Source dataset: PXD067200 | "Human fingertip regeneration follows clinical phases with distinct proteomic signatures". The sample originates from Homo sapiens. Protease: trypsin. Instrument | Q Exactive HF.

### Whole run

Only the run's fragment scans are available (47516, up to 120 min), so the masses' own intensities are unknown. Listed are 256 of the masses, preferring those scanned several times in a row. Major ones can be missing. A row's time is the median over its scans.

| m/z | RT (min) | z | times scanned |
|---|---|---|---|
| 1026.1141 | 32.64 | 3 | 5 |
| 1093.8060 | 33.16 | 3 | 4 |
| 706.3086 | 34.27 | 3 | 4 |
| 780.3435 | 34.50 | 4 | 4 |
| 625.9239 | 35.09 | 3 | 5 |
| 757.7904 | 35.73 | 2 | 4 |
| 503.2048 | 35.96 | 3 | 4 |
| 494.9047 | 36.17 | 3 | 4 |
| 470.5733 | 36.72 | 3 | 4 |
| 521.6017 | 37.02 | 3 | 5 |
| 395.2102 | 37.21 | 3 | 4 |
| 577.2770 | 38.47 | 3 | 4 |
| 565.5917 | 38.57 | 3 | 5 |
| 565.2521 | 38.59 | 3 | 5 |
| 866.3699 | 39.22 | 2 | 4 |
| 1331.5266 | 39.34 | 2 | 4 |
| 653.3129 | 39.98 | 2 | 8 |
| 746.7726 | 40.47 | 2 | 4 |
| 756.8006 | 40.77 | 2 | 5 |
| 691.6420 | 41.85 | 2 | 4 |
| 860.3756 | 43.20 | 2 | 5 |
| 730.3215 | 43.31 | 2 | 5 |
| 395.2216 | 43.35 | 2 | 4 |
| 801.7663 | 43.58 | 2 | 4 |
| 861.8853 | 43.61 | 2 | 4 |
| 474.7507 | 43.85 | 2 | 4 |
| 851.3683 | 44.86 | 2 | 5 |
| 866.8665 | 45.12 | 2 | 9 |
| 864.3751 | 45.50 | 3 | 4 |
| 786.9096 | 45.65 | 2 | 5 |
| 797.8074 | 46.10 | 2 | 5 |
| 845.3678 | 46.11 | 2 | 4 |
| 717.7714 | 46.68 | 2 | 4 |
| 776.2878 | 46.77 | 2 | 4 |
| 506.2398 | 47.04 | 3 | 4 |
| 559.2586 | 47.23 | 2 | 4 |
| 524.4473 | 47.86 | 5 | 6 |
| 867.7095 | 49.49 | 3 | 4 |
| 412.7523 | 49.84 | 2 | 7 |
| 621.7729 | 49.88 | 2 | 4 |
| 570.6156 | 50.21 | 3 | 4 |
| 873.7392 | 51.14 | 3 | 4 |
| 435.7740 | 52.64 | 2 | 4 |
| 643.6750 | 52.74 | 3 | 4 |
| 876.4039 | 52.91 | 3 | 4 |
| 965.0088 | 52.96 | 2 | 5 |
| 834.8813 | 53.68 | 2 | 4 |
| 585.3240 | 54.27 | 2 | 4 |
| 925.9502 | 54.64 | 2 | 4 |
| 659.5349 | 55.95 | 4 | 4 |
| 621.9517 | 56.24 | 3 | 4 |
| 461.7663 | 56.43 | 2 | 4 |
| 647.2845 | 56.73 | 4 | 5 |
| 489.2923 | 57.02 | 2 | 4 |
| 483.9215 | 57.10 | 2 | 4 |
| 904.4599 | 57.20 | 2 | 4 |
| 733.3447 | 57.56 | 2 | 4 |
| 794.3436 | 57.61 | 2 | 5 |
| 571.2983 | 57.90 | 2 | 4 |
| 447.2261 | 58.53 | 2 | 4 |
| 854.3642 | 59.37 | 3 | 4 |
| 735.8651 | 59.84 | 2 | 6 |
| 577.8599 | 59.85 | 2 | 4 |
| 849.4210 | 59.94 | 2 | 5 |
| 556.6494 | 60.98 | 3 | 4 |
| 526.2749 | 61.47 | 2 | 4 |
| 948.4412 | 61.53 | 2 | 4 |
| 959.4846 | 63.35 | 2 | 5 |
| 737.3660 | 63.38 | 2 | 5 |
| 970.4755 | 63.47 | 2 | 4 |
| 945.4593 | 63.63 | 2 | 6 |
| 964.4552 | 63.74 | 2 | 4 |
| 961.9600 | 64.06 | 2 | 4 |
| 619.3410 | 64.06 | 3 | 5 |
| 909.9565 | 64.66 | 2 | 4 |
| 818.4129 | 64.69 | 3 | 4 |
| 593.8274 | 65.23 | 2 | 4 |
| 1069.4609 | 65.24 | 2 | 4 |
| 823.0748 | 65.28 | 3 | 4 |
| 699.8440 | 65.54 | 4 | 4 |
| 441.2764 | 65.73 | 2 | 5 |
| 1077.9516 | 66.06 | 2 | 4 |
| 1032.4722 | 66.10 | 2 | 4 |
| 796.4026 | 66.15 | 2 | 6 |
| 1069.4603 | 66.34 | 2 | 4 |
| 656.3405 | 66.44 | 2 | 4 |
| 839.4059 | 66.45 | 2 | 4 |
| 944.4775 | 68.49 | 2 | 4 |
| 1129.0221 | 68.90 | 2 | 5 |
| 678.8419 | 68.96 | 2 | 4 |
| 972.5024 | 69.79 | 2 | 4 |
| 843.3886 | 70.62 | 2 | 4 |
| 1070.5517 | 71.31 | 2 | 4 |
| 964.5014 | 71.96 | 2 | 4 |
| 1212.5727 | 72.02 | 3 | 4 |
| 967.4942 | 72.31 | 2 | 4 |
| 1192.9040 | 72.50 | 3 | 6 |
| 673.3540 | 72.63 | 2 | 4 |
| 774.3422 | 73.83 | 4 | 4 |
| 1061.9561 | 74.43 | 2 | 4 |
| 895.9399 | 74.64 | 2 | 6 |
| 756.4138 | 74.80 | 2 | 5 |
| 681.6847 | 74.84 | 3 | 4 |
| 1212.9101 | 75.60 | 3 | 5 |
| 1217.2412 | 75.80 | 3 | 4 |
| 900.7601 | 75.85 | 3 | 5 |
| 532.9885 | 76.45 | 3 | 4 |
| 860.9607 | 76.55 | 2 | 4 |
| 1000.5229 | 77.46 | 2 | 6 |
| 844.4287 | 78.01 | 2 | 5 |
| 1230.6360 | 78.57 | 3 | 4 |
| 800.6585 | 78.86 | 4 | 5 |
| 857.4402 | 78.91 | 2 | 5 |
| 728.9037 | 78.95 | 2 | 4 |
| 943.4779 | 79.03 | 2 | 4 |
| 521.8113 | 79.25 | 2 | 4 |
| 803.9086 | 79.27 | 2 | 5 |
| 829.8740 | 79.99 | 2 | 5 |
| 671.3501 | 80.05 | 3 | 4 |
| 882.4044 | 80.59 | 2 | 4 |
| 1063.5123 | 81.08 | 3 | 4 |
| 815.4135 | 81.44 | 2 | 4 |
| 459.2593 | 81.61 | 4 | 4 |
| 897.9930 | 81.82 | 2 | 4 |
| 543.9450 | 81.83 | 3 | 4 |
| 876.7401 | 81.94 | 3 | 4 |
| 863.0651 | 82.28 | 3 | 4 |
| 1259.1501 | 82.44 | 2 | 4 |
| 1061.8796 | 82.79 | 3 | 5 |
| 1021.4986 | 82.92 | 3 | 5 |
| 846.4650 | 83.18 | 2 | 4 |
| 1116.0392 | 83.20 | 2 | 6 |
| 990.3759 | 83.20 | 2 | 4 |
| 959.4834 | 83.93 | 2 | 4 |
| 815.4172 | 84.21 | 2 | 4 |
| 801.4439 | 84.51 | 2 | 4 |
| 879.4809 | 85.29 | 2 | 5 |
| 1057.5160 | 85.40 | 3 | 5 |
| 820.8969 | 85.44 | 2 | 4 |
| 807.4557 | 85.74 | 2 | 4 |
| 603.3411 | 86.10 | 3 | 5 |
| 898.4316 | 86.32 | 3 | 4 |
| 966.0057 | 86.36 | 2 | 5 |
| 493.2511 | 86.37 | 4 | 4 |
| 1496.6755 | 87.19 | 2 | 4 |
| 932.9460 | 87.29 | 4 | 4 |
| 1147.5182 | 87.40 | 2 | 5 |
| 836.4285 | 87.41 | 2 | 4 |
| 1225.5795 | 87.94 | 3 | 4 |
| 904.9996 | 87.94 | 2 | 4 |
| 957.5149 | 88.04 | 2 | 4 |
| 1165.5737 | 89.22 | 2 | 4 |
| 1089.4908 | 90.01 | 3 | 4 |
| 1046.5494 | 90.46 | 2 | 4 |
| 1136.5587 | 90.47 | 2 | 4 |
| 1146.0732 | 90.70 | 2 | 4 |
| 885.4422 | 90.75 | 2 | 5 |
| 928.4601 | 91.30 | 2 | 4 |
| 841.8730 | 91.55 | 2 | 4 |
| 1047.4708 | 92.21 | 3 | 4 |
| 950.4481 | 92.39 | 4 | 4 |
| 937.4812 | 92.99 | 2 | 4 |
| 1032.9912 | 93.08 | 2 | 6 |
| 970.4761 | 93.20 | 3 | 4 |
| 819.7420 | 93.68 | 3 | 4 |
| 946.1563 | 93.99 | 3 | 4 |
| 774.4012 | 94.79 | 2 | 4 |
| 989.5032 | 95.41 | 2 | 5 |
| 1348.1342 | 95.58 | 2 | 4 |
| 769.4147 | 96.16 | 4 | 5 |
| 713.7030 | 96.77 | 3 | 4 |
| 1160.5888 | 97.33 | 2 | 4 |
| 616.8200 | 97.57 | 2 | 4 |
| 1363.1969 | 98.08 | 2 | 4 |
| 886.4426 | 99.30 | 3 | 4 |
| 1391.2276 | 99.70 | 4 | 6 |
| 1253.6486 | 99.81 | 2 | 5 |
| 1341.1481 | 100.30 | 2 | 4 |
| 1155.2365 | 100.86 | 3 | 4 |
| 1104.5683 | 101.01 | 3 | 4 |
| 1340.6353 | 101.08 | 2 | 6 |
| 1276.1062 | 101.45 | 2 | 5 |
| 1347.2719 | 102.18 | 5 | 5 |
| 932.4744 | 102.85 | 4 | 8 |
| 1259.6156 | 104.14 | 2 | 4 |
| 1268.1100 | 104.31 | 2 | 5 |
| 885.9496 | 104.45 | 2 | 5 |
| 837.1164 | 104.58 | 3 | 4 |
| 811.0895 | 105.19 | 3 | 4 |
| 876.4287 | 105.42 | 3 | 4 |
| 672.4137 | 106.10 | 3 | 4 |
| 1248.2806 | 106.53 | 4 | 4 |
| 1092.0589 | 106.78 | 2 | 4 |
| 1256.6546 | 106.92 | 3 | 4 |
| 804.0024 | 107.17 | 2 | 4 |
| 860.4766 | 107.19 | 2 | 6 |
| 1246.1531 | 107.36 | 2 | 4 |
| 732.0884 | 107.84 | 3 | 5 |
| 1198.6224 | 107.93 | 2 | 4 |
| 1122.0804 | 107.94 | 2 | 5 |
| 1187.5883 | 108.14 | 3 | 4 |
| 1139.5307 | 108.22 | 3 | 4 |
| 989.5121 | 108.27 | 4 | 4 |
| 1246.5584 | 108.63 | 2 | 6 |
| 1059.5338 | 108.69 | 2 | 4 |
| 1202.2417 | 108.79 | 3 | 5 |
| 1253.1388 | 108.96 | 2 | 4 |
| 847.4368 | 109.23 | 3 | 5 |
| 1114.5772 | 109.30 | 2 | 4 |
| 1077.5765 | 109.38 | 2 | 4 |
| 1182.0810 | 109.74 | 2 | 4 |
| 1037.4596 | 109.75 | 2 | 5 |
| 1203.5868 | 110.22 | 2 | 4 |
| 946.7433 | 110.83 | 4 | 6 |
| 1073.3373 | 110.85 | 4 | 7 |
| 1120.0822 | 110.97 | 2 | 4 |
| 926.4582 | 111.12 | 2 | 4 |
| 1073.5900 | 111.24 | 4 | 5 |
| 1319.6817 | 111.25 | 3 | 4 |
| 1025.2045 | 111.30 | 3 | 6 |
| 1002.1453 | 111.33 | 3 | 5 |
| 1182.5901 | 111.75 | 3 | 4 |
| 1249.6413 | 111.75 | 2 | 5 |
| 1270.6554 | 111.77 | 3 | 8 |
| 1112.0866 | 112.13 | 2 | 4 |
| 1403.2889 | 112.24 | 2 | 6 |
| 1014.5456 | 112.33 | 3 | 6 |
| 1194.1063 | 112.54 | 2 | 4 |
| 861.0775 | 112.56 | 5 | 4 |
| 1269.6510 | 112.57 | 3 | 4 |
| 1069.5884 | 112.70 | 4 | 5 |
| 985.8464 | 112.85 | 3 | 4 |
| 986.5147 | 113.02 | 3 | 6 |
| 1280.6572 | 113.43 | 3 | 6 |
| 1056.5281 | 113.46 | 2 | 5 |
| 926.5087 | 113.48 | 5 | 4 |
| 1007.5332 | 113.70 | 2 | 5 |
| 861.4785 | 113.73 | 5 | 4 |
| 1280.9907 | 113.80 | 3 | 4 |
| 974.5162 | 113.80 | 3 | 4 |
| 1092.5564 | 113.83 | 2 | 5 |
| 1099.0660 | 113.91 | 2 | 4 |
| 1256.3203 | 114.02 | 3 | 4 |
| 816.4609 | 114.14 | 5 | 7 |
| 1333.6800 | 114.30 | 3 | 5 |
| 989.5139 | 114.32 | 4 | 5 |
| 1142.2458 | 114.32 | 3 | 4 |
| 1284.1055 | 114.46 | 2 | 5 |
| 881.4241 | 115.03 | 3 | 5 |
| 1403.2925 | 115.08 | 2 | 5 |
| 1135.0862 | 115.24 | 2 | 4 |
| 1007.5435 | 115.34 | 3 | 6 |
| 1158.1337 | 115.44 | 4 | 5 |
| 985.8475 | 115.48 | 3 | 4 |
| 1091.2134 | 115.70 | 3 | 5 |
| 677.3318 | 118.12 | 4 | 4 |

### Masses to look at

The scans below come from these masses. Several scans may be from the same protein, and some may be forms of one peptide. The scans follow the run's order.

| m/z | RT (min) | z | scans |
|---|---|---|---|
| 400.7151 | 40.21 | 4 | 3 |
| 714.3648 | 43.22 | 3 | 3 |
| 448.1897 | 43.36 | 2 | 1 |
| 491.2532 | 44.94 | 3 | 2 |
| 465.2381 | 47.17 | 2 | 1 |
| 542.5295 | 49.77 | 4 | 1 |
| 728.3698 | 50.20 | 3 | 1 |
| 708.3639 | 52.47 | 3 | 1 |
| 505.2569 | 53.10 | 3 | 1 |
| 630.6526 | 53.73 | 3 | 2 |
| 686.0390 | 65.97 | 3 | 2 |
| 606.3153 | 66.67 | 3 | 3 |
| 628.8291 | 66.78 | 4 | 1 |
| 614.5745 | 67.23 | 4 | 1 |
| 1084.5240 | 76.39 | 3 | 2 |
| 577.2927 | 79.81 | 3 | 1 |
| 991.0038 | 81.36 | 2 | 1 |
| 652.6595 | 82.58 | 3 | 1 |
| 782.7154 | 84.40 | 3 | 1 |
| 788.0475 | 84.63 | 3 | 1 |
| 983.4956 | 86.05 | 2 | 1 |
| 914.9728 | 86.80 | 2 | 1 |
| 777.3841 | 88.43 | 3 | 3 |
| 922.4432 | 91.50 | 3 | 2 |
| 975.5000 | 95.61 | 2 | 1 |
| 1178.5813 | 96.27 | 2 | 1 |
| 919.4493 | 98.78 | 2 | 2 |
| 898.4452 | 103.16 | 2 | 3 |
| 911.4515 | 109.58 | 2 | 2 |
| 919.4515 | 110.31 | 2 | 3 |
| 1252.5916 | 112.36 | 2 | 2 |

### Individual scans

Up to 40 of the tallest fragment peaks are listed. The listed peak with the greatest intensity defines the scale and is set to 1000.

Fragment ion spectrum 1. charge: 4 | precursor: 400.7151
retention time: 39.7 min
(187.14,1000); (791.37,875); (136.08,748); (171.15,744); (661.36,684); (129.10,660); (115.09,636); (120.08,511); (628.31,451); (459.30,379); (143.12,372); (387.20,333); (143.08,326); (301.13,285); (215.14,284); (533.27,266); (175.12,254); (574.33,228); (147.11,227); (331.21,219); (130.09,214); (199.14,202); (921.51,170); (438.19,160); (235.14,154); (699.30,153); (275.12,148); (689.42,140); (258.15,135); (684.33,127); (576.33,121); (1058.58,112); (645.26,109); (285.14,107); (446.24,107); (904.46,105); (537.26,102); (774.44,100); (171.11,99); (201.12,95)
Putative IDs: {"AAVYHHFISDGVRK": "99%"}
Protein: Complement C3 (C3, P01024)
Annotated peaks: 115.09: a2 | 120.08: immonium F | 129.10: y1-H2O | 130.09: y1-NH3 | 136.08: immonium Y | 143.08: b2 | 147.11: y1 | 387.20: b4-H2O | 438.19: int YHH | 459.30: y4 | 537.26: int VYHH | 574.33: y5 | 661.36: y6 | 774.44: y7 | 921.51: y8

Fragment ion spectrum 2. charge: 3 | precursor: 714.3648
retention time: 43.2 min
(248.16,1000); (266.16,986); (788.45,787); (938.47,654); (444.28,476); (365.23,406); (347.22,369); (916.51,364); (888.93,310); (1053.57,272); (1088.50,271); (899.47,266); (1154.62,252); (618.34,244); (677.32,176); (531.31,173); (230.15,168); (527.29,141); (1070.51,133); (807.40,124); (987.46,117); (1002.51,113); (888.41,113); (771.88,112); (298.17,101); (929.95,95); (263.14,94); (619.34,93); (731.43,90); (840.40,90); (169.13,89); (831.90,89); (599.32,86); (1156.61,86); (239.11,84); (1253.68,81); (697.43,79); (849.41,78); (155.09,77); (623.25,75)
Putative IDs: {"HKVYAC[+57.0215]EVTHQGLSSPVTK": "99%"}
Protein: Immunoglobulin kappa light chain (P0DOX7) (or a close relative)
Annotated peaks: 230.15: y2-H2O | 239.11: int TH | 248.16: y2 | 263.14: int VY | 266.16: b2 | 298.17: int PVT | 347.22: b3-H2O | 365.23: b3 | 444.28: y4 | 527.29: y10^2 | 531.31: y5 | 599.32: b5 | 618.34: y6 | 677.32: b11^2 | 731.43: y7 | 771.88: y14^2 | 788.45: y8 | 807.40: y15^2 | 840.40: b15-H2O^2 | 849.41: b15^2 | 888.41: b7 | 888.93: y16^2 | 899.47: y9-NH3 | 916.51: y9 | 929.95: y17-NH3^2 | 938.47: y17^2 | 987.46: b8 | 1002.51: y18^2 | 1053.57: y10 | 1070.51: b9-H2O | 1088.50: b9 | 1154.62: y11 | 1253.68: y12

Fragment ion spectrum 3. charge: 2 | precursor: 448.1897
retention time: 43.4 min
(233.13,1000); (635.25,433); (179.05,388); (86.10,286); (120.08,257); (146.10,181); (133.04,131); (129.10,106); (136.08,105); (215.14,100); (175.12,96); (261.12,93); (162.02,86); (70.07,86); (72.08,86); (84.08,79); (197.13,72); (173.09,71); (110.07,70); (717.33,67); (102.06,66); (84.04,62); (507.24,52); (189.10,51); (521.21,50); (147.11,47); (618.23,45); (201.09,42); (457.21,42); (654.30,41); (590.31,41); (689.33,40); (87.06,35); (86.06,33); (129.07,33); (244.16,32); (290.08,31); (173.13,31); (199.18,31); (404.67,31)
Putative IDs: {"[+26.0157]-SFNRGEC[+57.0215]": "75%", "something unlisted": "25%"}
Protein: Immunoglobulin kappa light chain (P0DOX7) (or a close relative), if the peptide is right
Annotated peaks: 84.04: immonium E-H2O | 86.06: a1 | 87.06: immonium N | 102.06: immonium E | 120.08: immonium F | 133.04: immonium C(cam) | 179.05: y1 | 233.13: a2 | 261.12: b2 | 290.08: y2-H2O | 457.21: int NRGE | 521.21: y4 | 618.23: y5-NH3 | 635.25: y5 | 689.33: a6 | 717.33: b6

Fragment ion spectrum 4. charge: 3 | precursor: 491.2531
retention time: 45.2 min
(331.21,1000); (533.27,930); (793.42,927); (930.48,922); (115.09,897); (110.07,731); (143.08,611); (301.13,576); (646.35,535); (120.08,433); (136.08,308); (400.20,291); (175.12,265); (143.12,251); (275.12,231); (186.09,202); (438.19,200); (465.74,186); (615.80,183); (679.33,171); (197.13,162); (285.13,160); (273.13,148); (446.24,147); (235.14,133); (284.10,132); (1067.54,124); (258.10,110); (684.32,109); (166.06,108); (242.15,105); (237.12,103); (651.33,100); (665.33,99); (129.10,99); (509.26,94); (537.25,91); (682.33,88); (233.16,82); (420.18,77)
Compared with scan 1, this peptide measures about 128.09 Da lighter. Recurring here: that scan's b2. Shifted by that mass: scan 1's y4 to 331.21 (y3 here), y5 to 446.24 (y4 here), y6 to 533.27 (y5 here), y7 to 646.35 (y6 here), y8 to 793.42 (y7 here).
Putative IDs: {"AAVYHHFISDGVR": "99%"}
Protein: Complement C3 (C3, P01024)
Annotated peaks: 110.07: immonium H | 115.09: a2 | 120.08: immonium F | 136.08: immonium Y | 143.08: b2 | 175.12: y1 | 242.15: b3 | 273.13: int YH-CO | 275.12: int HH | 285.13: int HF | 301.13: int YH | 331.21: y3 | 400.20: int VYH | 438.19: int YHH | 446.24: y4 | 465.74: y8^2 | 533.27: y5 | 537.25: int VYHH | 615.80: y10^2 | 646.35: y6 | 651.33: a6 | 665.33: y11^2 | 679.33: b6 | 793.42: y7 | 930.48: y8 | 1067.54: y9

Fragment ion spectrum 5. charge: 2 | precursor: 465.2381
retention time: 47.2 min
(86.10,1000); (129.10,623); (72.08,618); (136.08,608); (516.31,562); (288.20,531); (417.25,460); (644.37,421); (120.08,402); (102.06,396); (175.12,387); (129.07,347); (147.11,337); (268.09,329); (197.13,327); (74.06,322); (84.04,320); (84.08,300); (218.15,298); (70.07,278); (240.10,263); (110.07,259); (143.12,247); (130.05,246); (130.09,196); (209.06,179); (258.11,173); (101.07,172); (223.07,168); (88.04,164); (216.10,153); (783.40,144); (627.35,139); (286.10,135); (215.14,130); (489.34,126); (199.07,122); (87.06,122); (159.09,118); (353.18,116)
Putative IDs: {"[+42.0106]-NEQVEIR": "85%", "something unlisted": "15%"}
Protein: Complement C3 (C3, P01024)
Annotated peaks: 72.08: immonium V | 84.04: immonium E-H2O | 86.10: immonium L/I | 87.06: immonium N | 101.07: immonium Q | 102.06: immonium E | 129.07: a1 | 175.12: y1 | 258.11: a2 | 268.09: b2-H2O | 286.10: b2 | 288.20: y2 | 417.25: y3 | 516.31: y4 | 627.35: y5-NH3 | 644.37: y5

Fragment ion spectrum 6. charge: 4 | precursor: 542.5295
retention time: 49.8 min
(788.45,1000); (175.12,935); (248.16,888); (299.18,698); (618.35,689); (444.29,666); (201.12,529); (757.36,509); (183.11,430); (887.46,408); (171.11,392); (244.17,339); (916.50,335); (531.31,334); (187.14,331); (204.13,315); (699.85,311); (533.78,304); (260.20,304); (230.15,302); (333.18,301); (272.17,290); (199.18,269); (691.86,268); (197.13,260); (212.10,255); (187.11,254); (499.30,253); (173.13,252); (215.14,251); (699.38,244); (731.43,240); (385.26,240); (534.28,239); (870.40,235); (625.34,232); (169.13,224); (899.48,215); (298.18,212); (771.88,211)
Relative to scan 2, the neutral mass is about 26.02 Da heavier. The peaks in common include that scan's y2, y4, y5, y6, y7, y8, y9 and y14^2. Moved by the same mass: scan 2's b5 to 625.34.
Putative IDs: {"[+26.0157]-HKVYAC[+57.0215]EVTHQGLSSPVTK": "85%", "something unlisted": "15%"}
Protein: Immunoglobulin kappa light chain (P0DOX7) (or a close relative)
Annotated peaks: 230.15: y2-H2O | 248.16: y2 | 298.18: int PVT | 444.29: y4 | 531.31: y5 | 618.35: y6 | 625.34: b5 | 691.86: y13^2 | 731.43: y7 | 771.88: y14^2 | 788.45: y8 | 899.48: y9-NH3 | 916.50: y9

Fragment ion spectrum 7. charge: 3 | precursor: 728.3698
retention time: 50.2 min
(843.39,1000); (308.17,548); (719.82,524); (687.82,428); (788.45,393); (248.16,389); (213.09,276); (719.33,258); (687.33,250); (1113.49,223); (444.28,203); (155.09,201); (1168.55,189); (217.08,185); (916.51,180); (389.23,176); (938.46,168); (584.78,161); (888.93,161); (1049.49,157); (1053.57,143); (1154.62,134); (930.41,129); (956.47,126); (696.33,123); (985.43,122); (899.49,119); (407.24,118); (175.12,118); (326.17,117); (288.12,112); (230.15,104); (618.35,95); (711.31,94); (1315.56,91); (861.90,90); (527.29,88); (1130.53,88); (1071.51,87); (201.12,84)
Relative to scan 2, this peptide measures about 42.02 Da heavier. Shared peaks include that scan's y6, y8, y9, y10, y10^2, y11, y16^2 and y17^2. Shifted by that mass: scan 2's b2 to 308.17, b3 to 407.24, b7 to 930.41, b9 to 1130.53.
Putative IDs: {"HK[+42.0106]VYAC[+57.0215]EVTHQGLSSPVTK": "55%", "[+42.0106]-HKVYAC[+57.0215]EVTHQGLSSPVTK": "30%"}
Localization is not certain.
Protein: Immunoglobulin kappa light chain (P0DOX7) (or a close relative)
Annotated peaks (top candidate): 201.12: int VT | 230.15: y2-H2O | 248.16: y2 | 308.17: b2 | 389.23: b3-H2O | 407.24: b3 | 444.28: y4 | 527.29: y10^2 | 618.35: y6 | 788.45: y8 | 861.90: b15-NH3^2 | 888.93: y16^2 | 899.49: y9-NH3 | 916.51: y9 | 930.41: b7 | 938.46: y17^2 | 1053.57: y10 | 1113.49: b9-NH3 | 1130.53: b9 | 1154.62: y11

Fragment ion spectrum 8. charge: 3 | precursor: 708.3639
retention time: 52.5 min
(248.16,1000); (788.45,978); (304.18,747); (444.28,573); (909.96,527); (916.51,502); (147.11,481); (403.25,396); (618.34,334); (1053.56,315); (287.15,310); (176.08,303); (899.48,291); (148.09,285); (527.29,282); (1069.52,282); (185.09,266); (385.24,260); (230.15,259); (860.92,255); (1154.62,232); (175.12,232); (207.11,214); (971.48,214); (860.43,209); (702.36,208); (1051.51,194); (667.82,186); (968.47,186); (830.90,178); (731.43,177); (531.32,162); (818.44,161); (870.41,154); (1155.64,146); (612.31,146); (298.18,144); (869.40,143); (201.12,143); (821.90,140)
Compared with scan 2, this peptide measures about 18.00 Da lighter. The peaks in common include that scan's y4, y5, y6, y7, y8, y9, y10^2 and y11.
Putative IDs: {"HKVYAC[+57.0215]E[-18.0106]VTHQGLSSPVTK": "75%", "HKVYAC[+57.0215]EVT[-18.0106]HQGLSSPVTK": "10%", "something unlisted": "15%"}
Localization is not certain.
Protein: Immunoglobulin kappa light chain (P0DOX7) (or a close relative), if the peptide is right
Annotated peaks (top candidate): 147.11: y1 | 185.09: int SP | 201.12: int VT | 230.15: y2-H2O | 248.16: y2 | 298.18: int PVT | 444.28: y4 | 527.29: y10^2 | 531.32: y5 | 618.34: y6 | 702.36: prec-H2O^3 | 731.43: y7 | 788.45: y8 | 899.48: y9-NH3 | 916.51: y9 | 1154.62: y11

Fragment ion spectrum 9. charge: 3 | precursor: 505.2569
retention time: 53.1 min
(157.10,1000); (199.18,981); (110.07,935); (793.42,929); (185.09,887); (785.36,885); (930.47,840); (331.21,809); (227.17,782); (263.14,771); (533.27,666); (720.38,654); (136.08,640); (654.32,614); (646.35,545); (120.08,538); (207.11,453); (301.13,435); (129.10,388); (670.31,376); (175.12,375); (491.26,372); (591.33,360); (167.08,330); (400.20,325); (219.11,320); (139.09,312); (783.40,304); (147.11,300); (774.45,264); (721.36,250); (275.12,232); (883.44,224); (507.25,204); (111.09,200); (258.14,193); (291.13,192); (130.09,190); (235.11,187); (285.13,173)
Compared with scan 4, this peptide measures about 42.01 Da heavier. The peaks in common include that scan's y1, y3, y5, y6, y7 and y8. Moved by the same mass: scan 4's b2 to 185.09.
Putative IDs: {"[+42.0106]-AAVYHHFISDGVR": "80%", "something unlisted": "20%"}
Protein: Complement C3 (C3, P01024), if the peptide is right
Annotated peaks: 110.07: immonium H | 120.08: immonium F | 136.08: immonium Y | 157.10: a2 | 167.08: b2-H2O | 175.12: y1 | 185.09: b2 | 263.14: int VY | 275.12: int HH | 285.13: int HF | 301.13: int YH | 331.21: y3 | 400.20: int VYH | 491.26: b8^2 | 533.27: y5 | 646.35: y6 | 793.42: y7 | 930.47: y8

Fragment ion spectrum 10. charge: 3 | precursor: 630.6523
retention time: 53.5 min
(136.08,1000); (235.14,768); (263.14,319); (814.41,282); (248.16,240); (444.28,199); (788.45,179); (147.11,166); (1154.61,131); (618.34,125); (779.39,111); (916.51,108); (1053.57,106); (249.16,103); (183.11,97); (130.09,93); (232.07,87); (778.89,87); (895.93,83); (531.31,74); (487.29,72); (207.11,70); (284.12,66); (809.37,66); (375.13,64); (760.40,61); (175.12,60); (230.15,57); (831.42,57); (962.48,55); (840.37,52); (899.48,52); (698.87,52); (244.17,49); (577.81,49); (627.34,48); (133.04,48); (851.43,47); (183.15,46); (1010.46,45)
Compared with scan 2, the neutral mass is about 251.14 Da lighter. Shared peaks include that scan's y2, y4, y5, y6, y8, y9, y10 and y11.
Putative IDs: {"VYAC[+57.0215]E[+14.0157]VTHQGLSSPVTK": "90%"}
Protein: Immunoglobulin kappa light chain (P0DOX7) (or a close relative)
Annotated peaks: 130.09: y1-NH3 | 133.04: immonium C(cam) | 136.08: immonium Y | 147.11: y1 | 230.15: y2-H2O | 232.07: int AC[+57.0215] | 235.14: a2 | 248.16: y2 | 263.14: b2 | 375.13: int AC[+57.0215]E[+14.0157] | 444.28: y4 | 531.31: y5 | 577.81: y11^2 | 618.34: y6 | 627.34: y12^2 | 698.87: y13^2 | 778.89: y14^2 | 779.39: y14^2 isotope | 788.45: y8 | 814.41: y15^2 | 895.93: y16^2 | 899.48: y9-NH3 | 916.51: y9 | 1053.57: y10 | 1154.61: y11

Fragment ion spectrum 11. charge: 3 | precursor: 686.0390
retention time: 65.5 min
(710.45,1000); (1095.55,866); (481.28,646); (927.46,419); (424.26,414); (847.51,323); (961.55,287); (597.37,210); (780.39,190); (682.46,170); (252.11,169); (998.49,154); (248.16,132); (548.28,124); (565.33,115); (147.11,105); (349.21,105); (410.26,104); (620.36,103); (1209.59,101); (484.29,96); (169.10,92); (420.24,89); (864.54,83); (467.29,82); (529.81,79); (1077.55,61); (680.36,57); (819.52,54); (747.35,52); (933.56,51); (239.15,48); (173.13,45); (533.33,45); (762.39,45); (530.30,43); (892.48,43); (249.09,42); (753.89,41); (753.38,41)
Putative IDs: {"VRVELLHNPAFC[+57.0215]SLATTK": "99%"}
Protein: Complement C3 (C3, P01024)
Annotated peaks: 147.11: y1 | 169.10: int PA | 239.15: b2-NH3 | 248.16: y2 | 252.11: int HN | 349.21: y3 | 420.24: y4 | 424.26: b7^2 | 481.28: b8^2 | 484.29: b4 | 529.81: b9^2 | 533.33: y5 | 548.28: y10^2 | 565.33: b10^2 | 597.37: b5 | 620.36: y6 | 680.36: prec-NH3^3 | 682.46: a6 | 710.45: b6 | 753.38: b13-H2O^2 | 753.89: b13-H2O^2 isotope | 762.39: b13^2 | 780.39: y7 | 819.52: a7 | 847.51: b7 | 927.46: y8 | 933.56: a8 | 961.55: b8 | 998.49: y9 | 1077.55: y10-H2O | 1095.55: y10 | 1209.59: y11

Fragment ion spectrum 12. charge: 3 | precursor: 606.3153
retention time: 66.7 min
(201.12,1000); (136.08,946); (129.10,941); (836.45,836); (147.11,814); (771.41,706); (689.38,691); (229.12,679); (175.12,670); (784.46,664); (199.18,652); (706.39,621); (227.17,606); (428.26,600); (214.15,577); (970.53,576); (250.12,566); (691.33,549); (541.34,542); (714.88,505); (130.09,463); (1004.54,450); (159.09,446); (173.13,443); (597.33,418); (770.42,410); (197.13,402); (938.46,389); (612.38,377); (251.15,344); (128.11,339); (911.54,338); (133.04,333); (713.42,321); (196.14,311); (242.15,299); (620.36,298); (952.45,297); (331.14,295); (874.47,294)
Putative IDs: {"VELLHNP[+15.9949]AFC[+57.0215]SLATTK": "30%", "something unlisted": "70%"}
Protein: Complement C3 (C3, P01024), if the peptide is right
Annotated peaks: 129.10: y1-H2O | 130.09: y1-NH3 | 133.04: immonium C(cam) | 147.11: y1 | 201.12: a2 | 229.12: b2 | 620.36: y6 | 706.39: b6

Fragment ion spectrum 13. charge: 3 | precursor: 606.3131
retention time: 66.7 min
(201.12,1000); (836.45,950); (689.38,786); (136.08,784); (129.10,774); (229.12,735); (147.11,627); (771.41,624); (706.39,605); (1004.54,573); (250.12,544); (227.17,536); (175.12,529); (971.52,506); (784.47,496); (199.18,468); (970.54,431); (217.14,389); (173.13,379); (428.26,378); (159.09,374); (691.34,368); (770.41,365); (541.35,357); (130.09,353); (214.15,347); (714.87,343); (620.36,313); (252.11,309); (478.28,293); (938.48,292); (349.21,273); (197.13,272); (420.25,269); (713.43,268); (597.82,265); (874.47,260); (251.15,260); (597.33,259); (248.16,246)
Putative IDs: {"VELLHNP[+15.9949]AFC[+57.0215]SLATTK": "25%", "something unlisted": "75%"}
Protein: Complement C3 (C3, P01024), if the peptide is right
Annotated peaks: 129.10: y1-H2O | 130.09: y1-NH3 | 147.11: y1 | 201.12: a2 | 229.12: b2 | 248.16: y2 | 349.21: y3 | 420.25: y4 | 478.28: int LLHN | 620.36: y6 | 706.39: b6

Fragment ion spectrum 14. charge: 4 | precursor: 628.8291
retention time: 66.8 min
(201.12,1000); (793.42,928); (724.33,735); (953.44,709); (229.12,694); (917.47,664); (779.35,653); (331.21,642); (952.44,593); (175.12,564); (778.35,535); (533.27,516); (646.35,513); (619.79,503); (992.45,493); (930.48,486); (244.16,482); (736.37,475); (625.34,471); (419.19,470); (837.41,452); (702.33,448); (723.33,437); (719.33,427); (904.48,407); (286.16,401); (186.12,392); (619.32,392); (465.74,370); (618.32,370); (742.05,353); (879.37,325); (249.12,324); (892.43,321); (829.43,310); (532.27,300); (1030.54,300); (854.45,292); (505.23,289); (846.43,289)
Putative IDs: {"TGLQEVEVK[+57.0215]AAVYHHFISDGVR": "20%", "[+57.0215]-TGLQEVEVKAAVYHHFISDGVR": "10%", "something unlisted": "70%"}
Localization is not certain.
Protein: Complement C3 (C3, P01024), if the peptide is right
Annotated peaks (top candidate): 175.12: y1 | 244.16: a3 | 331.21: y3 | 465.74: y8^2 | 533.27: y5 | 646.35: y6 | 736.37: y13^2 | 793.42: y7 | 930.48: y8

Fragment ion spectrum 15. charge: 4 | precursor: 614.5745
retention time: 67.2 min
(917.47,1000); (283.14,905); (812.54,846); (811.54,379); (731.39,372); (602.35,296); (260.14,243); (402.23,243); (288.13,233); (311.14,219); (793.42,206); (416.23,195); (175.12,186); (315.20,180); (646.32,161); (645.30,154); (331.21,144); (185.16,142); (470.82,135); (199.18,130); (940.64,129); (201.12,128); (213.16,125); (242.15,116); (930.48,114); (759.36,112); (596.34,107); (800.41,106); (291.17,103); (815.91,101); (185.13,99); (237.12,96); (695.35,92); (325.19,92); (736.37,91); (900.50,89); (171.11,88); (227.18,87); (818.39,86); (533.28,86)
Against scan 4, the neutral mass is about 983.53 Da heavier. Recurring here: scan 4's y1, y3, y5, y7 and y8.
Putative IDs: {"TGLQEVEVKAAVYHHFISDGVR": "90%"}
Protein: Complement C3 (C3, P01024)
Annotated peaks: 175.12: y1 | 331.21: y3 | 533.28: y5 | 736.37: y13^2 | 793.42: y7 | 800.41: y14^2 | 930.48: y8

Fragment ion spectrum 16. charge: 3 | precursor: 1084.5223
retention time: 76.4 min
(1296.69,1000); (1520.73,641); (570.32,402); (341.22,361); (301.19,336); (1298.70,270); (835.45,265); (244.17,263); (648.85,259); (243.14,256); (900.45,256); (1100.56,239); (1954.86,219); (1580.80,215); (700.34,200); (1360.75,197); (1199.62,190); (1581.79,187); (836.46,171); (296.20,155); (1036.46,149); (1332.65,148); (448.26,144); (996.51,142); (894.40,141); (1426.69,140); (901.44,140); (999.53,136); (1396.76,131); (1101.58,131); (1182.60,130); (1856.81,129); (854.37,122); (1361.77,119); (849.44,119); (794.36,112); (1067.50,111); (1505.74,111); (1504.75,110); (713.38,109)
Putative IDs: {"LESEETMVLEAHDAQGDVPVTVTVHDFPGK with an M+1 precursor": "40%", "LESEETMVLEAHDAQ[+0.9840]GDVPVTVTVHDFPGK": "35%", "something unlisted": "25%"}
A deamidated peptide is hard to tell from a heavier isotope of the unmodified one.
Protein: Complement C3 (C3, P01024), if the peptide is right
Annotated peaks (top candidate): 243.14: b2 | 296.20: int VPV | 301.19: y3 | 448.26: y4 | 648.85: y12^2 | 700.34: y6 | 900.45: y8 | 999.53: y9 | 1067.50: b20-NH3^2 | 1100.56: y10 | 1182.60: y11-NH3 | 1296.69: y12 | 1954.86: b18

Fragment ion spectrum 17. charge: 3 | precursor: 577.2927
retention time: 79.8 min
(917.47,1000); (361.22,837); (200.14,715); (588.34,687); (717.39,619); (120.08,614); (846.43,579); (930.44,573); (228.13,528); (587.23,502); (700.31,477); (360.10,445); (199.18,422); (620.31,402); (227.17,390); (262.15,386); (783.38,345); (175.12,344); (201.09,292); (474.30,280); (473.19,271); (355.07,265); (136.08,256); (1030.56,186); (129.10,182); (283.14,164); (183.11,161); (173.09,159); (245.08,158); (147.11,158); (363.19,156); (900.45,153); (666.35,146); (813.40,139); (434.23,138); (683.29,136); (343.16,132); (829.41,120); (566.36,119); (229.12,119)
Putative IDs: {"NLDEDIIAEENIVSR": "99%"}
Protein: Complement C3 (C3, P01024)
Annotated peaks: 173.09: int AE-CO | 175.12: y1 | 199.18: int II-CO | 200.14: a2 | 201.09: int AE | 227.17: int II | 228.13: b2 | 229.12: int LD | 245.08: int DE | 262.15: y2 | 343.16: b3 | 360.10: int DED | 361.22: y3 | 473.19: int LDED | 474.30: y4 | 587.23: b5 | 588.34: y5 | 683.29: b6-NH3 | 700.31: b6 | 717.39: y6 | 813.40: b7 | 829.41: y7-NH3 | 846.43: y7 | 900.45: y8-NH3 | 917.47: y8 | 1030.56: y9

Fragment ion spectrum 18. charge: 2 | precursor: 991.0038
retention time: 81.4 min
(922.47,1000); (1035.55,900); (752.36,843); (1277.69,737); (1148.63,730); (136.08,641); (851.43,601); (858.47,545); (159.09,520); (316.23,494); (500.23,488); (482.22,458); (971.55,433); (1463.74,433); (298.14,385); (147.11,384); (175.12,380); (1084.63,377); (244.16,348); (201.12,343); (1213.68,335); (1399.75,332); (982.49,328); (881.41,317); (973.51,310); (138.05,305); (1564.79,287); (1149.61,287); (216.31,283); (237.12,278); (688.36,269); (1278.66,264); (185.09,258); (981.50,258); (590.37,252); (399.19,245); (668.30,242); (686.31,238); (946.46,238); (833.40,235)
Putative IDs: {"DSITTWEILAVSMSDK[+57.0215]K": "50%", "DSITTWEILAVSMSD[+57.0215]KK": "10%", "DSITTWEILAVSM[+57.0215]SDKK": "10%", "something unlisted": "30%"}
Localization is not certain.
Protein: Complement C3 (C3, P01024), if the peptide is right
Annotated peaks (top candidate): 147.11: y1 | 159.09: immonium W | 201.12: int SI | 298.14: b3-H2O | 399.19: b4-H2O | 500.23: b5-H2O | 686.31: b6-H2O | 752.36: y6 | 833.40: y7-H2O | 851.43: y7 | 922.47: y8 | 946.46: b8 | 982.49: prec-NH3^2 | 1035.55: y9 | 1148.63: y10 | 1277.69: y11 | 1463.74: y12 | 1564.79: y13

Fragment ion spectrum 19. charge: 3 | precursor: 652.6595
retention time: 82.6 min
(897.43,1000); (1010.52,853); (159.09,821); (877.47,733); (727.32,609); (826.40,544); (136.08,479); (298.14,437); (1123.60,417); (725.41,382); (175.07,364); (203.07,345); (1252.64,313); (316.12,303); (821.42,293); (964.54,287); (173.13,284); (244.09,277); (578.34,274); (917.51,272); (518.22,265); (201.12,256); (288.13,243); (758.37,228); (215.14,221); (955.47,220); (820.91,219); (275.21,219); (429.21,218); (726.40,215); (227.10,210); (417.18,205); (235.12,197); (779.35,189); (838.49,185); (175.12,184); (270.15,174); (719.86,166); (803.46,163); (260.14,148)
Putative IDs: {"DSITTWEILAVSM[+31.9898]SDKK": "85%", "something unlisted": "15%"}
Protein: Complement C3 (C3, P01024)
Annotated peaks: 159.09: immonium W | 173.13: int SI-CO | 175.07: a2 | 201.12: int SI | 203.07: b2 | 215.14: int IT | 260.14: int TW-CO | 275.21: y2 | 288.13: int TW | 298.14: b3-H2O | 417.18: int TWE | 429.21: int WEI | 518.22: int TTWE | 719.86: y12^2 | 727.32: y6 | 820.91: y14^2 | 821.42: y14^2 isotope | 826.40: y7 | 897.43: y8 | 1010.52: y9 | 1123.60: y10 | 1252.64: y11

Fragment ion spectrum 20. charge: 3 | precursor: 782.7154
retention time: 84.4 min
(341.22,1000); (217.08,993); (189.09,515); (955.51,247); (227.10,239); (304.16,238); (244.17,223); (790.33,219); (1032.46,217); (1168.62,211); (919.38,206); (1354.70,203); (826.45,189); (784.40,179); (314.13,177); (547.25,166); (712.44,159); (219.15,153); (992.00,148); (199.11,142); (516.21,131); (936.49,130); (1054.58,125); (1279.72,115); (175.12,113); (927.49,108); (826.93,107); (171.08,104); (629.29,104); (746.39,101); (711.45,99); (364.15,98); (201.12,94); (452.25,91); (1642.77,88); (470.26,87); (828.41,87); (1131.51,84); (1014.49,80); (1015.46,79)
Putative IDs: {"SEFPESW[+15.9949]LWNVEDLKEPPK": "60%", "SEFP[+15.9949]ESWLWNVEDLKEPPK": "10%", "something unlisted": "30%"}
Localization is not certain.
Protein: Complement C3 (C3, P01024), if the peptide is right
Annotated peaks (top candidate): 189.09: a2 | 199.11: int PE-CO | 217.08: b2 | 227.10: int PE | 244.17: y2 | 314.13: int PES | 341.22: y3 | 364.15: b3 | 452.25: y4-H2O | 470.26: y4 | 516.21: int PESW[+15.9949] | 629.29: int PESW[+15.9949]L | 711.45: y6 | 826.93: y13-NH3^2 | 955.51: y8 | 992.00: y16^2 | 1054.58: y9 | 1168.62: y10 | 1354.70: y11

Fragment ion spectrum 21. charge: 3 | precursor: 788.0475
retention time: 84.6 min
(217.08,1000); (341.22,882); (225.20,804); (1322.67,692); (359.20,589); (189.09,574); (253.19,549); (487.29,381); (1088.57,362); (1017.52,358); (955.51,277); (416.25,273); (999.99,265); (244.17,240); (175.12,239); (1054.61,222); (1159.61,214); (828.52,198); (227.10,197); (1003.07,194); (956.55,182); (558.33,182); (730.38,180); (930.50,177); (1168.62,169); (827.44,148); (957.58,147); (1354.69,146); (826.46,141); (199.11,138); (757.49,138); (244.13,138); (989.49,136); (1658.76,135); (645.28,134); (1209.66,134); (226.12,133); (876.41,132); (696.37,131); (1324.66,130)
Putative IDs: {"SEFPESW[+31.9898]LWNVEDLKEPPK": "30%", "something unlisted": "70%"}
Protein: Complement C3 (C3, P01024), if the peptide is right
Annotated peaks: 189.09: a2 | 217.08: b2 | 244.17: y2 | 341.22: y3 | 826.46: y7 | 955.51: y8 | 999.99: y16^2 | 1168.62: y10 | 1354.69: y11

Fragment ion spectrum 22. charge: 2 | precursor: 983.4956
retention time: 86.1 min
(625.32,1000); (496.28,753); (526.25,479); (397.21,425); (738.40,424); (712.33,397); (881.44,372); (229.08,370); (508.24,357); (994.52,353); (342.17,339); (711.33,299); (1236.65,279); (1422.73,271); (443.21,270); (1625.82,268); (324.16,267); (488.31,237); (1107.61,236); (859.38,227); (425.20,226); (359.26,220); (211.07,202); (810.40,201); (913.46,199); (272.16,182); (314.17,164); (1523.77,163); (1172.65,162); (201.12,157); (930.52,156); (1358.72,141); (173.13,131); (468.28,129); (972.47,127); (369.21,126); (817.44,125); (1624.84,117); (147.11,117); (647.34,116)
Putative IDs: {"[+26.0157]-DSITTWEILAVSM[+15.9949]SDKK": "85%", "something unlisted": "15%"}
Protein: Complement C3 (C3, P01024)
Annotated peaks: 147.11: y1 | 173.13: int SI-CO | 201.12: int SI | 211.07: b2-H2O | 229.08: b2 | 314.17: a3 | 324.16: b3-H2O | 342.17: b3 | 425.20: b4-H2O | 443.21: b4 | 526.25: b5-H2O | 647.34: y6-CH4SO | 711.33: y6 | 712.33: b6-H2O | 810.40: y7 | 817.44: y8-CH4SO | 859.38: b7 | 881.44: y8 | 930.52: y9-CH4SO | 972.47: b8 | 994.52: y9 | 1107.61: y10 | 1172.65: y11-CH4SO | 1236.65: y11 | 1358.72: y12-CH4SO | 1422.73: y12 | 1523.77: y13 | 1624.84: y14

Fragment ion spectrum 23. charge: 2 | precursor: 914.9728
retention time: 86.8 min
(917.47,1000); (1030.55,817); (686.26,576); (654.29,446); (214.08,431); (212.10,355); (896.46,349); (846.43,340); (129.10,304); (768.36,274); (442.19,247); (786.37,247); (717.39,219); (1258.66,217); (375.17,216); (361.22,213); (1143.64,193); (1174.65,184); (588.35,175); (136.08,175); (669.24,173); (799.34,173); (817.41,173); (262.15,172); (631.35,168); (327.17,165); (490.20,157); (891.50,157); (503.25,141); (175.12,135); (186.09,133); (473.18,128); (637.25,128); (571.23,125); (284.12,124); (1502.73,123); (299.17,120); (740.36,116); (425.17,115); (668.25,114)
Putative IDs: {"VELLHNPAFC[+57.0215]SLATTK[+27.9949]": "40%", "something unlisted": "60%"}
Protein: Complement C3 (C3, P01024), if the peptide is right
Annotated peaks: none

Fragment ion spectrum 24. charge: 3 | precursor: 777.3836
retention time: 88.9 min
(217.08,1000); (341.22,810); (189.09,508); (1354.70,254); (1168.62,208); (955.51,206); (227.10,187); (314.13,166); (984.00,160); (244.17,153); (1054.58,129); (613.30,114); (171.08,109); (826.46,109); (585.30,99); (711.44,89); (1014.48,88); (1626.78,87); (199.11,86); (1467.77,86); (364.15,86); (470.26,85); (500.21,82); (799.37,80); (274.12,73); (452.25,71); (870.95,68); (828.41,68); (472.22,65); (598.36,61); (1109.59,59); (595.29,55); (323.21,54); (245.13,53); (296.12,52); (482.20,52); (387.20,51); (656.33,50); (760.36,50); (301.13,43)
Putative IDs: {"SEFPESWLWNVEDLKEPPK": "99%"}
Protein: Complement C3 (C3, P01024)
Annotated peaks: 189.09: a2 | 199.11: int PE-CO | 217.08: b2 | 227.10: int PE | 244.17: y2 | 245.13: int FP | 274.12: int SW | 296.12: int PES-H2O | 301.13: int WN | 314.13: int PES | 323.21: y3-H2O | 341.22: y3 | 364.15: b3 | 387.20: int SWL | 452.25: y4-H2O | 470.26: y4 | 500.21: int PESW | 598.36: y5 | 613.30: int PESWL | 656.33: y16^3 | 711.44: y6 | 799.37: int PESWLW | 826.46: y7 | 870.95: y14^2 | 955.51: y8 | 984.00: y16^2 | 1054.58: y9 | 1168.62: y10 | 1354.70: y11 | 1467.77: y12

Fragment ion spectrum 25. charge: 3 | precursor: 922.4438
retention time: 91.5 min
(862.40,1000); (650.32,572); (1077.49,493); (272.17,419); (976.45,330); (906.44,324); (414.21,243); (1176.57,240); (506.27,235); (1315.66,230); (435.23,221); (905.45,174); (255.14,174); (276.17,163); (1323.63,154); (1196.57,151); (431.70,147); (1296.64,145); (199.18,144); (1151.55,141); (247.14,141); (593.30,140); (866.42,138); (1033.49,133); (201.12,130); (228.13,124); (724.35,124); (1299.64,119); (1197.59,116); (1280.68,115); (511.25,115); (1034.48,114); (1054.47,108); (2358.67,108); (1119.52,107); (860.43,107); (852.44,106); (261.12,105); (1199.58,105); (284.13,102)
Putative IDs: {"YFKPGMPFDLM[+15.9949]VFVTNPDGSPAYR": "90%"}
Protein: Complement C3 (C3, P01024)
Annotated peaks: 201.12: int VT | 247.14: int VF | 261.12: int LM[+15.9949] | 276.17: int FK | 414.21: int KPGM | 431.70: y8^2 | 506.27: y4 | 593.30: b5 | 650.32: y6 | 724.35: b6 | 862.40: y8 | 976.45: y9 | 1077.49: y10 | 1176.57: y11 | 1196.57: b10 | 1323.63: y12

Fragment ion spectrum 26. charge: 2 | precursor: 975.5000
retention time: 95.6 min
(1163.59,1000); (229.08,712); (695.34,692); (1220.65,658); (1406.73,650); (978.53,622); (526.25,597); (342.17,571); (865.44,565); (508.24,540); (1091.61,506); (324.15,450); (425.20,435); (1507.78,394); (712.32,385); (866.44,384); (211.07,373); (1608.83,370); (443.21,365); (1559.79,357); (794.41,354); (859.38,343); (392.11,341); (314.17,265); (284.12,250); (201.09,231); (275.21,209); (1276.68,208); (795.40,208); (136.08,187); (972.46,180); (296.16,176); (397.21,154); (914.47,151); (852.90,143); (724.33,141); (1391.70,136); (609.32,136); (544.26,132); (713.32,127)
Compared with scan 22, this peptide measures about 15.99 Da lighter. Recurring here: scan 22's b2, b3, b4, b7 and b8. Shifted by that mass: that scan's y6 to 695.34, y7 to 794.41, y8 to 865.44, y9 to 978.53, y10 to 1091.61.
Putative IDs: {"[+26.0157]-DSITTWEILAVSMSDKK": "90%"}
Protein: Complement C3 (C3, P01024)
Annotated peaks: 201.09: a2 | 211.07: b2-H2O | 229.08: b2 | 275.21: y2 | 314.17: a3 | 324.15: b3-H2O | 342.17: b3 | 425.20: b4-H2O | 443.21: b4 | 526.25: b5-H2O | 544.26: b5 | 695.34: y6 | 712.32: b6-H2O | 794.41: y7 | 859.38: b7 | 865.44: y8 | 972.46: b8 | 978.53: y9 | 1091.61: y10 | 1220.65: y11 | 1406.73: y12 | 1507.78: y13 | 1608.83: y14

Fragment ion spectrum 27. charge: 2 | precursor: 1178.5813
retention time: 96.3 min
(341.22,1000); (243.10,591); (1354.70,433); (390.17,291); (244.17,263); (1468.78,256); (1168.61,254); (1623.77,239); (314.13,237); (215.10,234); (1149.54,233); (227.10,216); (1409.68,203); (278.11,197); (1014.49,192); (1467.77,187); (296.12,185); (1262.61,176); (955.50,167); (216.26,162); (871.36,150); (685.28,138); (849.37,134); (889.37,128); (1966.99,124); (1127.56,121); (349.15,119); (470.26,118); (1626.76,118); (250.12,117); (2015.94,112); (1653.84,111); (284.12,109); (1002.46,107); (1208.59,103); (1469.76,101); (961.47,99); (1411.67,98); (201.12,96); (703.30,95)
Against scan 24, the neutral mass is about 26.02 Da heavier. Shared peaks include scan 24's y2, y3, y4, y8, y10, y11 and y12. Moved by the same mass: scan 24's b2 to 243.10, b3 to 390.17.
Putative IDs: {"[+26.0157]-SEFPESWLWNVEDLKEPPK": "85%", "something unlisted": "15%"}
Protein: Complement C3 (C3, P01024)
Annotated peaks: 215.10: a2 | 227.10: int PE | 243.10: b2 | 244.17: y2 | 296.12: int PES-H2O | 314.13: int PES | 341.22: y3 | 390.17: b3 | 470.26: y4 | 685.28: b6-H2O | 703.30: b6 | 871.36: b7-H2O | 889.37: b7 | 955.50: y8 | 1002.46: b8 | 1168.61: y10 | 1354.70: y11 | 1467.77: y12 | 1468.78: y12 isotope | 1653.84: y13 | 1966.99: y16 | 2015.94: b16

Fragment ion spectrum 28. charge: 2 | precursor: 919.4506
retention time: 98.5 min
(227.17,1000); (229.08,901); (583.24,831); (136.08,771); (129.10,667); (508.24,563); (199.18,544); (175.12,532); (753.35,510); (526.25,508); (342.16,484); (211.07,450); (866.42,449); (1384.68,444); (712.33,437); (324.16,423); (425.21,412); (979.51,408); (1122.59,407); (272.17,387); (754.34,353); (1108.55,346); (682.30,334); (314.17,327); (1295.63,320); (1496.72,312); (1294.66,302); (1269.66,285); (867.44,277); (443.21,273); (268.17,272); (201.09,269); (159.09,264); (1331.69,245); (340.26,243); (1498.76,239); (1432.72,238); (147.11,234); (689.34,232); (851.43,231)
Against scan 22, this peptide measures about 128.09 Da lighter. Shared peaks include scan 22's b2, b3, b4 and y1. Shifted by that mass: scan 22's y6 to 583.24 (y5 here), y7 to 682.30 (y6 here), y8 to 753.35 (y7 here), y9 to 866.42 (y8 here), y10 to 979.51 (y9 here).
Putative IDs: {"[+26.0157]-DSITTWEILAVSM[+15.9949]SDK": "90%"}
Protein: Complement C3 (C3, P01024)
Annotated peaks: 129.10: y1-H2O | 147.11: y1 | 159.09: immonium W | 199.18: int IL-CO | 201.09: a2 | 211.07: b2-H2O | 227.17: int IL | 229.08: b2 | 314.17: a3 | 324.16: b3-H2O | 342.16: b3 | 425.21: b4-H2O | 443.21: b4 | 526.25: b5-H2O | 583.24: y5 | 682.30: y6 | 689.34: y12-H2O^2 | 712.33: b6-H2O | 753.35: y7 | 866.42: y8 | 979.51: y9 | 1108.55: y10 | 1331.69: y12-CH4SO | 1496.72: y13

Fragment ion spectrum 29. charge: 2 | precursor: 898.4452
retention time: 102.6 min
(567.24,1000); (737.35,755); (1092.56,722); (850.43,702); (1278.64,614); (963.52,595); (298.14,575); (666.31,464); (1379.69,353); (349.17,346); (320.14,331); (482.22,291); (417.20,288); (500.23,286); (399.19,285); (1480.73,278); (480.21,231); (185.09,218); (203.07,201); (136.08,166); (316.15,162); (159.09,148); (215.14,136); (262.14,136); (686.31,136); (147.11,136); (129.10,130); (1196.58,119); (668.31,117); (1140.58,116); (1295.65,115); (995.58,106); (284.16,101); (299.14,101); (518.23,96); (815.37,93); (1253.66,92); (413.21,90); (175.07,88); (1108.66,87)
Against scan 19, this peptide measures about 160.08 Da lighter. Shared peaks include that scan's b2. Shifted by that mass: that scan's y6 to 567.24 (y5 here), y7 to 666.31 (y6 here), y8 to 737.35 (y7 here), y9 to 850.43 (y8 here), y10 to 963.52 (y9 here).
Putative IDs: {"DSITTWEILAVSMSDK": "99%"}
Protein: Complement C3 (C3, P01024)
Annotated peaks: 129.10: y1-H2O | 147.11: y1 | 159.09: immonium W | 175.07: a2 | 203.07: b2 | 215.14: int IT | 262.14: y2 | 298.14: b3-H2O | 316.15: b3 | 349.17: y3 | 399.19: b4-H2O | 417.20: b4 | 480.21: y4 | 500.23: b5-H2O | 567.24: y5 | 666.31: y6 | 686.31: b6-H2O | 737.35: y7 | 850.43: y8 | 963.52: y9 | 1092.56: y10 | 1278.64: y11 | 1379.69: y12 | 1480.73: y13

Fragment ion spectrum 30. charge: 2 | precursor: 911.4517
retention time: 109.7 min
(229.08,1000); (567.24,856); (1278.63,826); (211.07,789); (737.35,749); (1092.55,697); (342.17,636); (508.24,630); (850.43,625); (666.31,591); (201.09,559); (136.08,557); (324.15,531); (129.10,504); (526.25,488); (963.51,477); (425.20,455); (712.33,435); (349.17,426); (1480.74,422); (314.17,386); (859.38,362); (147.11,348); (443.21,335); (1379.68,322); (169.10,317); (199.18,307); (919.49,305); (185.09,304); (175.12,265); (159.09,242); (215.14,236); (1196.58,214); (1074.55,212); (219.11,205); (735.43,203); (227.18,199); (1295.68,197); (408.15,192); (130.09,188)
Relative to scan 28, the neutral mass is about 16.00 Da lighter. The peaks in common include that scan's b2, b3, b4 and y1. Moved by the same mass: that scan's y5 to 567.24, y6 to 666.31, y7 to 737.35, y8 to 850.43, y9 to 963.51.
Putative IDs: {"[+26.0157]-DSITTWEILAVSMSDK": "90%"}
Protein: Complement C3 (C3, P01024)
Annotated peaks: 129.10: y1-H2O | 130.09: y1-NH3 | 147.11: y1 | 159.09: immonium W | 199.18: int IL-CO | 201.09: a2 | 211.07: b2-H2O | 215.14: int IT | 227.18: int IL | 229.08: b2 | 314.17: a3 | 324.15: b3-H2O | 342.17: b3 | 349.17: y3 | 425.20: b4-H2O | 443.21: b4 | 526.25: b5-H2O | 567.24: y5 | 666.31: y6 | 712.33: b6-H2O | 737.35: y7 | 850.43: y8 | 859.38: b7 | 963.51: y9 | 1074.55: y10-H2O | 1092.55: y10 | 1278.63: y11 | 1379.68: y12 | 1480.74: y13

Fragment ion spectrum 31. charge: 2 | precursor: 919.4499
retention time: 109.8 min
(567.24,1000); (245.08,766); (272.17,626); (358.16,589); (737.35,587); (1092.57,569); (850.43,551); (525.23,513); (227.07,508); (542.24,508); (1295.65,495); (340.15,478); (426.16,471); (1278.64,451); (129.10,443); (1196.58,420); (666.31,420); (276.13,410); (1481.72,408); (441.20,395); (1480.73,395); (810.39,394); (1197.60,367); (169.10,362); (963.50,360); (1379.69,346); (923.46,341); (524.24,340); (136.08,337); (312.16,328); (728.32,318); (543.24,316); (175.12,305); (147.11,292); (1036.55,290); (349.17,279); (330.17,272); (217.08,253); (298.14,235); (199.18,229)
Against scan 29, the neutral mass is about 42.01 Da heavier. Shared peaks include that scan's y6, y7, y8, y9, y10, y11, y12 and y13. Moved by the same mass: scan 29's b2 to 245.08, b3 to 358.16.
Putative IDs: {"[+42.0106]-DSITTWEILAVSMSDK": "85%", "something unlisted": "15%"}
Protein: Complement C3 (C3, P01024)
Annotated peaks: 129.10: y1-H2O | 147.11: y1 | 217.08: a2 | 227.07: b2-H2O | 245.08: b2 | 330.17: a3 | 340.15: b3-H2O | 349.17: y3 | 358.16: b3 | 441.20: b4-H2O | 542.24: b5-H2O | 567.24: y5 | 666.31: y6 | 728.32: b6-H2O | 737.35: y7 | 850.43: y8 | 963.50: y9 | 1092.57: y10 | 1278.64: y11 | 1379.69: y12 | 1480.73: y13 | 1481.72: y13 isotope

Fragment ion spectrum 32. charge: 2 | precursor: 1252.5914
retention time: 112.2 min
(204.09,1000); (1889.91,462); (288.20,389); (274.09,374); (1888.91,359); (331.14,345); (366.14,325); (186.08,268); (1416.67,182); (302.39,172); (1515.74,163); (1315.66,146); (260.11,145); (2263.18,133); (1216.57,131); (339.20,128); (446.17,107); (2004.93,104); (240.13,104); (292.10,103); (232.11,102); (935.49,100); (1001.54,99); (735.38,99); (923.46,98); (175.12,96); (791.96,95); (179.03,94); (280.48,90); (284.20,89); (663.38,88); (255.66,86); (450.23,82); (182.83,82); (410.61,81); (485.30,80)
Putative IDs: {"GIC[+57.0215]VADPFEVTVM[+31.9898]QDFFIDLR": "40%", "something unlisted": "60%"}
Protein: Complement C3 (C3, P01024), if the peptide is right
Annotated peaks: 175.12: y1 | 288.20: y2 | 331.14: b3 | 663.38: y5 | 1216.57: y9 | 1315.66: y10 | 1416.67: y11 | 1515.74: y12 | 1888.91: y15 | 1889.91: y15 isotope

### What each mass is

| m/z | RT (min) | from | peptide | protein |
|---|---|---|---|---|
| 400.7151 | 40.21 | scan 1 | AAVYHHFISDGVRK | C3 |
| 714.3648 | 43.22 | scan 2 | HKVYAC[+57.0215]EVTHQGLSSPVTK | Immunoglobulin kappa light chain (P0DOX7) (or a close relative) |
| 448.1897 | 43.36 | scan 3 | [+26.0157]-SFNRGEC[+57.0215] (uncertain) | Immunoglobulin kappa light chain (P0DOX7) (or a close relative), if the peptide is right |
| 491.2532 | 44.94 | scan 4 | AAVYHHFISDGVR | C3 |
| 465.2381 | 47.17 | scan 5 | [+42.0106]-NEQVEIR | C3 |
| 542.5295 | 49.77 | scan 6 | [+26.0157]-HKVYAC[+57.0215]EVTHQGLSSPVTK | Immunoglobulin kappa light chain (P0DOX7) (or a close relative) |
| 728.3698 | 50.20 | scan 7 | HK[+42.0106]VYAC[+57.0215]EVTHQGLSSPVTK (site uncertain) | Immunoglobulin kappa light chain (P0DOX7) (or a close relative) |
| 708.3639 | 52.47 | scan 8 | HKVYAC[+57.0215]E[-18.0106]VTHQGLSSPVTK (uncertain) | Immunoglobulin kappa light chain (P0DOX7) (or a close relative), if the peptide is right |
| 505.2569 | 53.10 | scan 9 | [+42.0106]-AAVYHHFISDGVR (uncertain) | C3, if the peptide is right |
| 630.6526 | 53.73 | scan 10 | VYAC[+57.0215]E[+14.0157]VTHQGLSSPVTK | Immunoglobulin kappa light chain (P0DOX7) (or a close relative) |
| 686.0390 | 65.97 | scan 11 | VRVELLHNPAFC[+57.0215]SLATTK | C3 |
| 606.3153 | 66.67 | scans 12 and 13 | VELLHNP[+15.9949]AFC[+57.0215]SLATTK (only a guess) | C3, if the peptide is right |
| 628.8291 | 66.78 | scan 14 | TGLQEVEVK[+57.0215]AAVYHHFISDGVR (only a guess) | C3, if the peptide is right |
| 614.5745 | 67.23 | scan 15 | TGLQEVEVKAAVYHHFISDGVR | C3 |
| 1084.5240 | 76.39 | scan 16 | LESEETMVLEAHDAQGDVPVTVTVHDFPGK with an M+1 precursor (only a guess) | C3, if the peptide is right |
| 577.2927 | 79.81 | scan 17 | NLDEDIIAEENIVSR | C3 |
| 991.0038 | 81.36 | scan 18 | DSITTWEILAVSMSDK[+57.0215]K (uncertain) | C3, if the peptide is right |
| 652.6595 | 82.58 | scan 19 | DSITTWEILAVSM[+31.9898]SDKK | C3 |
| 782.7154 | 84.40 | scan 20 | SEFPESW[+15.9949]LWNVEDLKEPPK (uncertain) | C3, if the peptide is right |
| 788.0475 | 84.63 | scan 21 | SEFPESW[+31.9898]LWNVEDLKEPPK (only a guess) | C3, if the peptide is right |
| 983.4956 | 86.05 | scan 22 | [+26.0157]-DSITTWEILAVSM[+15.9949]SDKK | C3 |
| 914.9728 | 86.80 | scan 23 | VELLHNPAFC[+57.0215]SLATTK[+27.9949] (only a guess) | C3, if the peptide is right |
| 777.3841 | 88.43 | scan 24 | SEFPESWLWNVEDLKEPPK | C3 |
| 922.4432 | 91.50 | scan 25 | YFKPGMPFDLM[+15.9949]VFVTNPDGSPAYR | C3 |
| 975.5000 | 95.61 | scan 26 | [+26.0157]-DSITTWEILAVSMSDKK | C3 |
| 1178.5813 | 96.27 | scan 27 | [+26.0157]-SEFPESWLWNVEDLKEPPK | C3 |
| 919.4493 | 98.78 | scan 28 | [+26.0157]-DSITTWEILAVSM[+15.9949]SDK | C3 |
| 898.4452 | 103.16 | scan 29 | DSITTWEILAVSMSDK | C3 |
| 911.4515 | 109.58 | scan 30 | [+26.0157]-DSITTWEILAVSMSDK | C3 |
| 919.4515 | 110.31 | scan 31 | [+42.0106]-DSITTWEILAVSMSDK | C3 |
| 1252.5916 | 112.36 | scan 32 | GIC[+57.0215]VADPFEVTVM[+31.9898]QDFFIDLR (only a guess) | C3, if the peptide is right |

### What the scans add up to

- Scans 1, 4, 5, 11, 15, 17, 19, 22, 24, 25, 26, 27, 28, 29, 30 and 31: 10 peptides of Complement C3 (C3, P01024). These scans cover residues 363-386, 750-783, 797-813, 842-848, 862-879 and 905-927 of its 1663 residues. Scans 9, 12, 13, 14, 16, 18, 20, 21, 23 and 32 may belong here too.
- Scans 2, 6, 7 and 10: 2 peptides of Immunoglobulin kappa light chain (P0DOX7). These scans cover residues 189-207 of its 214 residues. Each could also come from a close relative. Scans 3 and 8 may belong here too.